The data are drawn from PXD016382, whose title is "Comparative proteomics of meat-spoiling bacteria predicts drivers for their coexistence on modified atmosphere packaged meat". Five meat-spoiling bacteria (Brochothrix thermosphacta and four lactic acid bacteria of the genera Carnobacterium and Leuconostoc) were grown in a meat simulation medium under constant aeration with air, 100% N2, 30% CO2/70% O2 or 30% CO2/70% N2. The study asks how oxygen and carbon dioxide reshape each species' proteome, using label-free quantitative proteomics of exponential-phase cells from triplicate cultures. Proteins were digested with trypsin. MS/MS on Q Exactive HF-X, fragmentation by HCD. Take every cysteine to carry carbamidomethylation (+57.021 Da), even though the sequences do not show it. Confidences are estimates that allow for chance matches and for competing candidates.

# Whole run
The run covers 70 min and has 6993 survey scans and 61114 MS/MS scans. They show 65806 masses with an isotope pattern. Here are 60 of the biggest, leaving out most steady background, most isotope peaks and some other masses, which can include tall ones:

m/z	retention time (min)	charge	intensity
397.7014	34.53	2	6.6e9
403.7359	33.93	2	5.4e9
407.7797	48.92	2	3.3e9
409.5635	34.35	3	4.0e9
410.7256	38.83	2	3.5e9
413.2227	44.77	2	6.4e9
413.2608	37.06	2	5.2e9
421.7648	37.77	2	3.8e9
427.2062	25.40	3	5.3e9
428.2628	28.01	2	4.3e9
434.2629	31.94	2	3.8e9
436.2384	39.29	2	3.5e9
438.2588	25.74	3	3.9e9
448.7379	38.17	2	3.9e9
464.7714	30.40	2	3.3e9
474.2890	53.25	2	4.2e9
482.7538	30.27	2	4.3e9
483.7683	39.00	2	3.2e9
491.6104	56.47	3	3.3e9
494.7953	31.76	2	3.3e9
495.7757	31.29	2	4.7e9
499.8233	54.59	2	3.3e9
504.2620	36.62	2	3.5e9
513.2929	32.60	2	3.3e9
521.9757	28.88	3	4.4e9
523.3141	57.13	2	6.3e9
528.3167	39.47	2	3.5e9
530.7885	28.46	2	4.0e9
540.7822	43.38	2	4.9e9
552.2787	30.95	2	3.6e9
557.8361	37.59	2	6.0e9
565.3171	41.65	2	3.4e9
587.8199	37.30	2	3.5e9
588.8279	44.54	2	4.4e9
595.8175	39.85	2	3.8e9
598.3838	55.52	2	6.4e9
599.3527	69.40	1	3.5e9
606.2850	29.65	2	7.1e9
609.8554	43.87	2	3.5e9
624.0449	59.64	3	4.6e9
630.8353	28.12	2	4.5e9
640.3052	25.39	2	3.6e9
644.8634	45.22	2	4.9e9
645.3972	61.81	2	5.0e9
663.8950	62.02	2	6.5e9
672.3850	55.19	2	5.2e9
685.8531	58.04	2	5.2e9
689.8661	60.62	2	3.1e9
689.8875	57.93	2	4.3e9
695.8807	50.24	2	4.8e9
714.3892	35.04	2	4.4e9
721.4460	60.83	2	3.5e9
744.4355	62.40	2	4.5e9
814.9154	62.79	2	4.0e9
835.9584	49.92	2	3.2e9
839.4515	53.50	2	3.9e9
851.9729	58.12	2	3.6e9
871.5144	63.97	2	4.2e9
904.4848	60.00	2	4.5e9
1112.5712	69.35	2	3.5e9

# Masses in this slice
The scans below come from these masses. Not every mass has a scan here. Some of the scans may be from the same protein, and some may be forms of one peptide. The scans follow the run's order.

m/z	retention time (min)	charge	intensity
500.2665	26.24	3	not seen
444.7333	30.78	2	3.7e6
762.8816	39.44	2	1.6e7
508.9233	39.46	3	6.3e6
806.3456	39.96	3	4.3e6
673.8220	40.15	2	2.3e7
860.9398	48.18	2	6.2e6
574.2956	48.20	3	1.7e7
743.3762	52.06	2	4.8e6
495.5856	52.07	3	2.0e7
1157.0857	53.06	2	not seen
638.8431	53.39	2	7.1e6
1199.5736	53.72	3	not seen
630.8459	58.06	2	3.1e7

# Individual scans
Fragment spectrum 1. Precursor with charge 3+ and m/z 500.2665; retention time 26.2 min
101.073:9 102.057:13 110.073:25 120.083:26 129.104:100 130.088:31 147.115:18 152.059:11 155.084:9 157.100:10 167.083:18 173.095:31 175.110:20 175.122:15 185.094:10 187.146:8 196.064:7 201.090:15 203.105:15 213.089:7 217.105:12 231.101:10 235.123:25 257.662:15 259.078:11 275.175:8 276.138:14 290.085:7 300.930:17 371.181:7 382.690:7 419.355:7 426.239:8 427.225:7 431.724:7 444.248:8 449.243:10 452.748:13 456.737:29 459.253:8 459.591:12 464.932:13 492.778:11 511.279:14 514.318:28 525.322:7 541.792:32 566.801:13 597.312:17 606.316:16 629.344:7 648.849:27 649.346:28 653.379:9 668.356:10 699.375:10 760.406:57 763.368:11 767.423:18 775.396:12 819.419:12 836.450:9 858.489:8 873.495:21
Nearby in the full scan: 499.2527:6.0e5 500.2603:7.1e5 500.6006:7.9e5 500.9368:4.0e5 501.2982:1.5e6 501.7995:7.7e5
Ion assignments:
m/z 101.073: imm. Q
m/z 120.083: imm. F
m/z 175.110: a_2
m/z 175.122: y_1
m/z 185.094: b_2-18
m/z 203.105: b_2
m/z 257.662: y_4^2
m/z 511.279: y_8^2
m/z 514.318: y_4
m/z 566.801: y_9-17^2
m/z 629.344: y_5
m/z 648.849: y_10^2
m/z 649.346: y_10^2 isotope
m/z 699.375: y_11^2
m/z 858.489: y_7
Matches:
* TTFQYTKDPNKR (almost certain, 99%)
Source protein: TIGR01212 family radical SAM protein (CKN69_02210, A0A2R8A200)

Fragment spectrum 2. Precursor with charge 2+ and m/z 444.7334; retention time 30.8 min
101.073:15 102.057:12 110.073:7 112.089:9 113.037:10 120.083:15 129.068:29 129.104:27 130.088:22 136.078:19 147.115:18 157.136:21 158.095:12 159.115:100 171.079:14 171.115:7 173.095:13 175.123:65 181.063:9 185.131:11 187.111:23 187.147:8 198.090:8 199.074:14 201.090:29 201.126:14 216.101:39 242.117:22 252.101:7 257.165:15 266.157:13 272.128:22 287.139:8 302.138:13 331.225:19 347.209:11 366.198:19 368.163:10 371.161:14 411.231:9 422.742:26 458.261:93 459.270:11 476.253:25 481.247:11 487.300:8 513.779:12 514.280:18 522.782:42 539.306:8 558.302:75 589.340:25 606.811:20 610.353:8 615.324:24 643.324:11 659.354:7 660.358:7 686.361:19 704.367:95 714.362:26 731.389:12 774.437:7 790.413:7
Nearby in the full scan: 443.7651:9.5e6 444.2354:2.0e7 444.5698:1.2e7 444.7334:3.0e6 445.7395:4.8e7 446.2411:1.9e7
Ion assignments:
m/z 120.083: imm. F
m/z 130.088: y_1-17
m/z 136.078: imm. Y
m/z 147.115: y_1
m/z 411.231: y_3
m/z 686.361: y_5
Matches:
* TTFQYTK (highly likely, 85%)
Source protein: TIGR01212 family radical SAM protein (CKN69_02210, A0A2R8A200)

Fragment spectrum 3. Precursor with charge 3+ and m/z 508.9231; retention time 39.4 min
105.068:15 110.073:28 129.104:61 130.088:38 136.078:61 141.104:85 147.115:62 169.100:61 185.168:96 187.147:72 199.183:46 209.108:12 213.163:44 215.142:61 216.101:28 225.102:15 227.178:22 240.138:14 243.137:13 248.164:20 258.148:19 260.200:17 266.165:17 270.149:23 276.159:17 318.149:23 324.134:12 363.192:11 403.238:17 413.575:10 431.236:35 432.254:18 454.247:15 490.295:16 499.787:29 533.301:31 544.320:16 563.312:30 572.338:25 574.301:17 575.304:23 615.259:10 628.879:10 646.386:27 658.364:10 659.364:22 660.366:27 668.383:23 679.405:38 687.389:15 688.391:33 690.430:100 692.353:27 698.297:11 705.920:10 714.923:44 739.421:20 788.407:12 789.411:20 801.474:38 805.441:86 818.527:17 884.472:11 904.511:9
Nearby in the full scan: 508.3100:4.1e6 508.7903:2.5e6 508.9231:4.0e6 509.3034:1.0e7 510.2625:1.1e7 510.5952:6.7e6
Ion assignments:
m/z 110.073: imm. H
m/z 129.104: y_1-18
m/z 130.088: y_1-17
m/z 136.078: imm. Y
m/z 147.115: y_1
m/z 209.108: b_2
m/z 258.148: y_2-18
m/z 276.159: y_2
m/z 324.134: b_3
m/z 432.254: y_4
m/z 533.301: y_5
m/z 615.259: b_5
m/z 646.386: y_6
m/z 698.297: b_6-18
Matches:
* AHDYQTYLTGVEK (almost certain, 99%)
Source protein: TIGR01212 family radical SAM protein (CKN69_02210, A0A2R8A200)

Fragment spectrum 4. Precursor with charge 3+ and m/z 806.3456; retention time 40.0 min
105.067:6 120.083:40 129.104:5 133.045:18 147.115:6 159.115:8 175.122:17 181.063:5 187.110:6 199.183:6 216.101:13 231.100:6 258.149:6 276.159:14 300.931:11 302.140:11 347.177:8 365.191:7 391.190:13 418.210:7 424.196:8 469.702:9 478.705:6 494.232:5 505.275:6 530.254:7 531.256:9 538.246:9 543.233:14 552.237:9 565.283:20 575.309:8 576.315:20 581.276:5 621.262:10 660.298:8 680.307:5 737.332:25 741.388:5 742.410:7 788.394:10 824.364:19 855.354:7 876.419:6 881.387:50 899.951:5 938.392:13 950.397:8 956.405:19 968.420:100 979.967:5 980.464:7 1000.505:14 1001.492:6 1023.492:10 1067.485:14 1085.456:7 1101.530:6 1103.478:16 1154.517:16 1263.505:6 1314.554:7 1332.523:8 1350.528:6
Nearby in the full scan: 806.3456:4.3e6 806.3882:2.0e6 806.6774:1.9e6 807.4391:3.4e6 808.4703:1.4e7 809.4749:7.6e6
Ion assignments:
m/z 120.083: imm. F
m/z 133.045: imm. C(cam)
m/z 159.115: internal SV-28
m/z 175.122: y_1
m/z 187.110: internal SV
m/z 258.149: internal GTV
m/z 418.210: y_4
m/z 469.702: b_10-18^2
m/z 478.705: b_10^2
m/z 543.233: b_11-18^2
m/z 552.237: b_11^2
m/z 565.283: y_5
m/z 581.276: b_6
m/z 680.307: y_6
m/z 737.332: y_7
m/z 824.364: y_8
m/z 855.354: b_9
m/z 881.387: y_9
m/z 938.392: b_10-18
m/z 956.405: b_10
m/z 968.420: y_10
m/z 1067.485: y_11
m/z 1085.456: b_11-18
m/z 1103.478: b_11
m/z 1154.517: y_12
m/z 1263.505: b_12
m/z 1314.554: y_13
m/z 1332.523: b_13-18
m/z 1350.528: b_13
Matches:
* DGTVAHGGCTFCSVSGSGDFAGDR (almost certain, 99%)
Source protein: TIGR01212 family radical SAM protein (CKN69_02210, A0A2R8A200)

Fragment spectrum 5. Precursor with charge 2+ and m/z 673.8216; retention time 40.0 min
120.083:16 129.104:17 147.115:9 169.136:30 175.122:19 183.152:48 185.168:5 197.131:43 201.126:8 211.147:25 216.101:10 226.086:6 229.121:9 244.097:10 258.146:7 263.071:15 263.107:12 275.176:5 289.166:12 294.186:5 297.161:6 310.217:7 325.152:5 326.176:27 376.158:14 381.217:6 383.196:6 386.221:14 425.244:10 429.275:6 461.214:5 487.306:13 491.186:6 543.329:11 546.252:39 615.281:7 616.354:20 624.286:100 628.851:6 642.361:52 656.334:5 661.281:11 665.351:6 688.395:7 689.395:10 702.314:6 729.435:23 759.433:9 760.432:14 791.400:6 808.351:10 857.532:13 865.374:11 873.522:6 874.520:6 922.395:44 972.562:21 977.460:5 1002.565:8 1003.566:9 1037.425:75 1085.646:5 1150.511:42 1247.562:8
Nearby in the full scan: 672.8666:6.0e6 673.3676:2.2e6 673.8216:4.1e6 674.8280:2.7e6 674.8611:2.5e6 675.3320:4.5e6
Ion assignments:
m/z 120.083: imm. F
m/z 169.136: a_2
m/z 175.122: y_1
m/z 183.152: internal PL-28
m/z 197.131: b_2
m/z 201.126: internal LD-28
m/z 211.147: internal PL
m/z 229.121: internal LD
m/z 263.107: internal FD
m/z 289.166: y_2
m/z 310.217: b_3
m/z 326.176: internal PLD
m/z 383.196: internal PLDG
m/z 386.221: y_3
m/z 425.244: b_4
m/z 546.252: y_4
m/z 615.281: y_11-18^2
m/z 624.286: y_11^2
m/z 661.281: y_5
m/z 808.351: y_6
m/z 865.374: y_7
m/z 922.395: y_8
m/z 1037.425: y_9
m/z 1150.511: y_10
m/z 1247.562: y_11
Matches:
* VPLDGGFDCPNR (almost certain, 99%)
Source protein: TIGR01212 family radical SAM protein (CKN69_02210, A0A2R8A200)

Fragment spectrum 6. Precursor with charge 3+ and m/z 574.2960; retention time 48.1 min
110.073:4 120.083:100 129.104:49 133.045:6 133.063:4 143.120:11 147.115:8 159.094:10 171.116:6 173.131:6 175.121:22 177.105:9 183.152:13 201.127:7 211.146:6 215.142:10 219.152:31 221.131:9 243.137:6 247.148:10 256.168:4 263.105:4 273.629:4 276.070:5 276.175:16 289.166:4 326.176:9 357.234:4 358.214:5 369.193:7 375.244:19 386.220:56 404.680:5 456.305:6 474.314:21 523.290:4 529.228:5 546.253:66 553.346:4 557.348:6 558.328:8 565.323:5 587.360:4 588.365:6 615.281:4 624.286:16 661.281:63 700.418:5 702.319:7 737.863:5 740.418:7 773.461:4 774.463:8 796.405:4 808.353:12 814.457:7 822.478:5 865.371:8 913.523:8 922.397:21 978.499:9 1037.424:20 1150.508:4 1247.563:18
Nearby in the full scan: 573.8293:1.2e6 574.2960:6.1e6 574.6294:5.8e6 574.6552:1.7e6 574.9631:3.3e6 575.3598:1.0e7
Against scan 5, the neutral mass is about 374.24 Da heavier. The peaks in common include that scan's y_5, y_6, y_7, y_8, y_9, y_10, y_11 and y_11^2.
Ion assignments:
m/z 120.083: imm. F
m/z 133.045: imm. C(cam)
m/z 175.121: y_1
m/z 183.152: internal PL-28
m/z 211.146: internal PL
m/z 219.152: a_2
m/z 247.148: b_2
m/z 263.105: internal FD
m/z 273.629: y_4^2
m/z 276.070: internal DC
m/z 276.175: internal FK
m/z 289.166: y_2
m/z 326.176: internal PLD
m/z 357.234: b_3-18
m/z 358.214: b_3-17
m/z 369.193: y_3-17
m/z 375.244: b_3
m/z 386.220: y_3
m/z 404.680: y_6^2
m/z 456.305: b_4-18
m/z 474.314: b_4
m/z 529.228: y_4-17
m/z 546.253: y_4
m/z 615.281: y_11-18^2
m/z 624.286: y_11^2
m/z 661.281: y_5
m/z 737.863: y_13^2
m/z 808.353: y_6
m/z 865.371: y_7
m/z 913.523: b_9
m/z 922.397: y_8
m/z 1037.424: y_9
m/z 1150.508: y_10
m/z 1247.563: y_11
Matches:
* VFKVPLDGGFDCPNR (almost certain, 99%)
Source protein: TIGR01212 family radical SAM protein (CKN69_02210, A0A2R8A200)

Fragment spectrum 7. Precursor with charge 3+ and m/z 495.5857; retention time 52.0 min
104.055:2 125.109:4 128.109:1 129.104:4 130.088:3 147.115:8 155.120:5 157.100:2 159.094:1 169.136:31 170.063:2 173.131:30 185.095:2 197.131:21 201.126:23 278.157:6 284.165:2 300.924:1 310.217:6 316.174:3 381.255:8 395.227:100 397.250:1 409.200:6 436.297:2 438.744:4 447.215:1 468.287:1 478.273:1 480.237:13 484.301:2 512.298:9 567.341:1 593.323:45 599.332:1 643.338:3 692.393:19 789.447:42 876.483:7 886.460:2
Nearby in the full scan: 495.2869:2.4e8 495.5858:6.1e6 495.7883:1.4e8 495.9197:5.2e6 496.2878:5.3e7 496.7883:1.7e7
Ion assignments:
m/z 104.055: imm. M
m/z 130.088: y_1-17
m/z 147.115: y_1
m/z 159.094: imm. W
m/z 278.157: y_2
Matches:
* WEVLNAIDHEMK (about even, 60%)
Source protein: TIGR01212 family radical SAM protein (CKN69_02210, A0A2R8A200), if the peptide is right

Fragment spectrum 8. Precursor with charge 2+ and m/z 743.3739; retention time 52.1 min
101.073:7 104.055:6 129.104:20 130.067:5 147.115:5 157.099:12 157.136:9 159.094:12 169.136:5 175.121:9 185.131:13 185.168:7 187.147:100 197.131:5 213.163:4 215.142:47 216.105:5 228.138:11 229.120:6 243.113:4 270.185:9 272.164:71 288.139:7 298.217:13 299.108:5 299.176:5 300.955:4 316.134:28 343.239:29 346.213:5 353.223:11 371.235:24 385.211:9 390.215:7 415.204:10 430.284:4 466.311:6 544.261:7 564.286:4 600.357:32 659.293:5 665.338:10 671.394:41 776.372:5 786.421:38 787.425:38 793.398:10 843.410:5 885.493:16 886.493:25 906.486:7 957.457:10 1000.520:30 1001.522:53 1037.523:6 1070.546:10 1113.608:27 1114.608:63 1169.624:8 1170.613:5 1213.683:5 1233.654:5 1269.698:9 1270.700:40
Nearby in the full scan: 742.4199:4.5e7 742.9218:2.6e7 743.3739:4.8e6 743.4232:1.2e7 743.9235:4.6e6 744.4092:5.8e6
Ion assignments:
m/z 104.055: imm. M
m/z 129.104: y_1-18
m/z 147.115: y_1
m/z 159.094: imm. W
m/z 288.139: a_2
m/z 316.134: b_2
m/z 415.204: b_3
m/z 544.261: y_4
m/z 659.293: y_5
m/z 843.410: y_7
m/z 957.457: y_8
m/z 1070.546: y_9
m/z 1169.624: y_10
Matches:
* WEVLNAIDHEMK with an M+1 precursor (highly likely, 90%)
Source protein: TIGR01212 family radical SAM protein (CKN69_02210, A0A2R8A200)

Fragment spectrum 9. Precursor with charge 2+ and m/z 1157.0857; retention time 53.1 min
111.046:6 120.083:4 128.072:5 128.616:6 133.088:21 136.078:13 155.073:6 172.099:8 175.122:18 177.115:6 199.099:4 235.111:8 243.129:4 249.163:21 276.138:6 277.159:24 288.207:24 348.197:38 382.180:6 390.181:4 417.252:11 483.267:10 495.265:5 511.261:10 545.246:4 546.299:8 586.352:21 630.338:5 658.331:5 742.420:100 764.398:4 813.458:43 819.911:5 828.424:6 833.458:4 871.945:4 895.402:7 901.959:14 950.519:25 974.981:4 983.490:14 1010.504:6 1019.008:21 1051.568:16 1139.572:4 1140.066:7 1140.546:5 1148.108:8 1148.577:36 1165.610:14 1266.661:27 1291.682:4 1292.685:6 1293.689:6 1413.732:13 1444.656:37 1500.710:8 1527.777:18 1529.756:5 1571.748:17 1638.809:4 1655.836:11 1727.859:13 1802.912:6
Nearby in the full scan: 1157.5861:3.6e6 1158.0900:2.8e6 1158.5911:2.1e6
Ion assignments:
m/z 120.083: imm. F
m/z 136.078: imm. Y
m/z 175.122: y_1
m/z 235.111: internal AY
m/z 249.163: a_2
m/z 276.138: internal FQ
m/z 277.159: b_2
m/z 288.207: y_2
m/z 348.197: b_3
m/z 382.180: internal AYF
m/z 390.181: internal FQN
m/z 417.252: y_3
m/z 483.267: a_4
m/z 495.265: internal IAYF
m/z 511.261: b_4
m/z 546.299: y_4
m/z 630.338: a_5
m/z 658.331: b_5
m/z 742.420: y_6
m/z 764.398: y_13^2
m/z 813.458: y_7
m/z 819.911: y_14-17^2
m/z 828.424: y_14^2
m/z 901.959: y_15^2
m/z 950.519: y_8
m/z 974.981: y_16-17^2
m/z 983.490: y_16^2
m/z 1010.504: y_17-17^2
m/z 1019.008: y_17^2
m/z 1051.568: y_9
m/z 1148.577: precursor-17^2
m/z 1165.610: y_10
m/z 1266.661: y_11
m/z 1413.732: y_12
m/z 1500.710: b_12
m/z 1527.777: y_13
m/z 1571.748: b_13
m/z 1638.809: y_14-17
m/z 1655.836: y_14
m/z 1802.912: y_15
Matches:
* YIAYFQNFTNTHAPVEELR (almost certain, 99%)
Source protein: TIGR01212 family radical SAM protein (CKN69_02210, A0A2R8A200)

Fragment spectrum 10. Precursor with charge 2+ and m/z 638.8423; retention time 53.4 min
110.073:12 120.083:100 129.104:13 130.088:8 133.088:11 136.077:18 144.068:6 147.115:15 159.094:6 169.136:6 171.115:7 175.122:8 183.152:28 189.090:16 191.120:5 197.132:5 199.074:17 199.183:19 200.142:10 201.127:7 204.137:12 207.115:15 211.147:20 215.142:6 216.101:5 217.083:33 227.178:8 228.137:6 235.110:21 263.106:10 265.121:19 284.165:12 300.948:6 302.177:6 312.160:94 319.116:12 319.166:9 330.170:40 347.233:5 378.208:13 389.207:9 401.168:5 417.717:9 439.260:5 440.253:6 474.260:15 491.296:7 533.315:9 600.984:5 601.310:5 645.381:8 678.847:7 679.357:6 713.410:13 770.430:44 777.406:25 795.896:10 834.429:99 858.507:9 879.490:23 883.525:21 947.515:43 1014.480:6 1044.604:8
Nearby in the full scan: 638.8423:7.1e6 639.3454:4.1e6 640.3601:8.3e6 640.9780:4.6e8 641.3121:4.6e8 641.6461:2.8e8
Ion assignments:
m/z 129.104: y_1-18
m/z 130.088: y_1-17
m/z 147.115: y_1
m/z 159.094: imm. W
m/z 171.115: internal IG
m/z 189.090: a_2
m/z 197.132: internal TI-18
m/z 199.074: b_2-18
m/z 199.183: internal II-28
m/z 201.127: internal SL
m/z 215.142: internal TI
m/z 217.083: b_2
m/z 227.178: internal II
m/z 302.177: a_3
m/z 312.160: b_3-18
m/z 330.170: b_3
m/z 347.233: y_3
m/z 389.207: y_6^2
m/z 417.717: y_7^2
m/z 474.260: y_8^2
m/z 533.315: y_4
m/z 713.410: y_6-64
m/z 770.430: y_7-64
m/z 777.406: y_6
m/z 834.429: y_7
m/z 947.515: y_8
Matches:
* DTIIGPM(ox)WSLK (almost certain, 99%)
Source protein: TIGR01212 family radical SAM protein (CKN69_02210, A0A2R8A200)

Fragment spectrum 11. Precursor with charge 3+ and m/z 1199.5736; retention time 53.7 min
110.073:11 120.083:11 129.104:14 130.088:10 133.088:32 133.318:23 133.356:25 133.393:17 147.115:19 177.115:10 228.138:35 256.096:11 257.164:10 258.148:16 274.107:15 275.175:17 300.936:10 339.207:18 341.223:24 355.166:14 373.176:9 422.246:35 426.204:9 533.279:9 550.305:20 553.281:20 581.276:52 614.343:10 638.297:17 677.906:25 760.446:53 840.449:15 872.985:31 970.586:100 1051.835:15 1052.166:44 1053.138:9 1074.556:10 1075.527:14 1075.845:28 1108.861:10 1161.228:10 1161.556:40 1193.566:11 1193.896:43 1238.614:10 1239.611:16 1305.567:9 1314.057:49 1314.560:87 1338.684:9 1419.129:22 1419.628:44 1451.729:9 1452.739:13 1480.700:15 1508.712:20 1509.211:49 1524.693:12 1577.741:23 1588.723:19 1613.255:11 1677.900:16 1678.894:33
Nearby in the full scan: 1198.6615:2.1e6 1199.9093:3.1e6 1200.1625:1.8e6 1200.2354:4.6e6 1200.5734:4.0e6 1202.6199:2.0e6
Ion assignments:
m/z 110.073: imm. H
m/z 120.083: imm. F
m/z 129.104: y_1-18
m/z 130.088: y_1-17
m/z 147.115: y_1
m/z 256.096: b_3-18
m/z 257.164: y_2-18
m/z 258.148: y_2-17
m/z 274.107: b_3
m/z 275.175: y_2
m/z 339.207: internal PIQ
m/z 355.166: b_4-18
m/z 373.176: b_4
m/z 422.246: y_3
m/z 426.204: b_5-18
m/z 533.279: y_4-17
m/z 550.305: y_4
m/z 553.281: a_6
m/z 581.276: b_6
m/z 638.297: b_7
m/z 677.906: y_11^2
m/z 760.446: y_6
m/z 872.985: y_15^2
m/z 970.586: y_8
m/z 1074.556: y_20^2
m/z 1161.228: y_33^3
m/z 1161.556: y_33^3 isotope
m/z 1193.566: precursor-18^3
m/z 1193.896: precursor-17^3
m/z 1238.614: y_23-18^2
m/z 1314.057: b_26^2
m/z 1314.560: b_26^2 isotope
m/z 1419.129: b_28^2
m/z 1419.628: b_28^2 isotope
m/z 1508.712: y_28^2
m/z 1509.211: y_28^2 isotope
Matches:
* DGTVAHGGCTFCSVSGSGDFAGDRIDPLPIQFQK (highly likely, 90%)
Source protein: TIGR01212 family radical SAM protein (CKN69_02210, A0A2R8A200)

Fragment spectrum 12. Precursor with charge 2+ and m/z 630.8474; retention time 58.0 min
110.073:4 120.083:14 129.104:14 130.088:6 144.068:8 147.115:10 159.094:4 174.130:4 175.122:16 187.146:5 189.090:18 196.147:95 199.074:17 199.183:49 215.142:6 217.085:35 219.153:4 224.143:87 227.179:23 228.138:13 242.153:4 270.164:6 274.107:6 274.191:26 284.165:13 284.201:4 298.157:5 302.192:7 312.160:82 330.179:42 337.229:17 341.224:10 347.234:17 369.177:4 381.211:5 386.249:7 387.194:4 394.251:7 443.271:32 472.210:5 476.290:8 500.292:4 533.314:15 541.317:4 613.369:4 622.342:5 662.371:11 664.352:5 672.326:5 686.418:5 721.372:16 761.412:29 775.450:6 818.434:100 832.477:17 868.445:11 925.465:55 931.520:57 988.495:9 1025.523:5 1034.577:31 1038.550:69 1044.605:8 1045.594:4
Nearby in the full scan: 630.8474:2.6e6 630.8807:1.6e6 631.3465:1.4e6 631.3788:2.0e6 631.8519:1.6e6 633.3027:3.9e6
Compared with scan 10, the neutral mass is about 15.99 Da lighter. Shared peaks include scan 10's b_2, y_1, y_3 and y_4. Moved by the same mass, divided by the ion's charge: that scan's y_6 to 761.412, y_6^2 to 381.211, y_7 to 818.434, y_8 to 931.520.
Ion assignments:
m/z 129.104: y_1-18
m/z 130.088: y_1-17
m/z 147.115: y_1
m/z 159.094: imm. W
m/z 189.090: a_2
m/z 199.074: b_2-18
m/z 217.085: b_2
m/z 284.201: internal IIG
m/z 312.160: b_3-18
m/z 347.234: y_3
m/z 381.211: y_6^2
m/z 472.210: internal GPMW
m/z 533.314: y_4
m/z 664.352: y_5
m/z 761.412: y_6
m/z 818.434: y_7
m/z 931.520: y_8
m/z 1044.605: y_9
Matches:
* DTIIGPMWSLK (almost certain, 99%)
Source protein: TIGR01212 family radical SAM protein (CKN69_02210, A0A2R8A200)
Likely co-fragmented peptide: LLTTGLWSLTR, 2+, precursor 630.88. Ions: y_1 175.122, b_2 227.179, y_4 476.290, y_5 662.371, y_7 832.477, y_9 1034.577

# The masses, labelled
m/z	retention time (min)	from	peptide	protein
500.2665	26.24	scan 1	TTFQYTKDPNKR	TIGR01212 family radical SAM protein (A0A2R8A200)
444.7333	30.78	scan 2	TTFQYTK	TIGR01212 family radical SAM protein (A0A2R8A200)
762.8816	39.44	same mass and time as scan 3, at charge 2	AHDYQTYLTGVEK	TIGR01212 family radical SAM protein (A0A2R8A200)
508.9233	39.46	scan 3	AHDYQTYLTGVEK	TIGR01212 family radical SAM protein (A0A2R8A200)
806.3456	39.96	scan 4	DGTVAHGGCTFCSVSGSGDFAGDR	TIGR01212 family radical SAM protein (A0A2R8A200)
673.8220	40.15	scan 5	VPLDGGFDCPNR	TIGR01212 family radical SAM protein (A0A2R8A200)
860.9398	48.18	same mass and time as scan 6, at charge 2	VFKVPLDGGFDCPNR	TIGR01212 family radical SAM protein (A0A2R8A200)
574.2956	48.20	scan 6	VFKVPLDGGFDCPNR	TIGR01212 family radical SAM protein (A0A2R8A200)
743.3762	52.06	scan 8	WEVLNAIDHEMK with an M+1 precursor	TIGR01212 family radical SAM protein (A0A2R8A200)
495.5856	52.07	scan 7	WEVLNAIDHEMK (uncertain)	TIGR01212 family radical SAM protein (A0A2R8A200), if the peptide is right
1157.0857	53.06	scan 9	YIAYFQNFTNTHAPVEELR	TIGR01212 family radical SAM protein (A0A2R8A200)
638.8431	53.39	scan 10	DTIIGPM(ox)WSLK	TIGR01212 family radical SAM protein (A0A2R8A200)
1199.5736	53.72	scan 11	DGTVAHGGCTFCSVSGSGDFAGDRIDPLPIQFQK	TIGR01212 family radical SAM protein (A0A2R8A200)
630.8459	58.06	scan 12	DTIIGPMWSLK	TIGR01212 family radical SAM protein (A0A2R8A200)

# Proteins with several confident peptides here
- Scans 1, 2, 3, 4, 5, 6, 8, 9, 10, 11 and 12: 10 peptides of TIGR01212 family radical SAM protein (CKN69_02210, A0A2R8A200). These scans cover residues 2-13, 29-77, 92-110, 171-183, 280-290 and 292-303 of its 316 residues. Scan 7 may belong here too.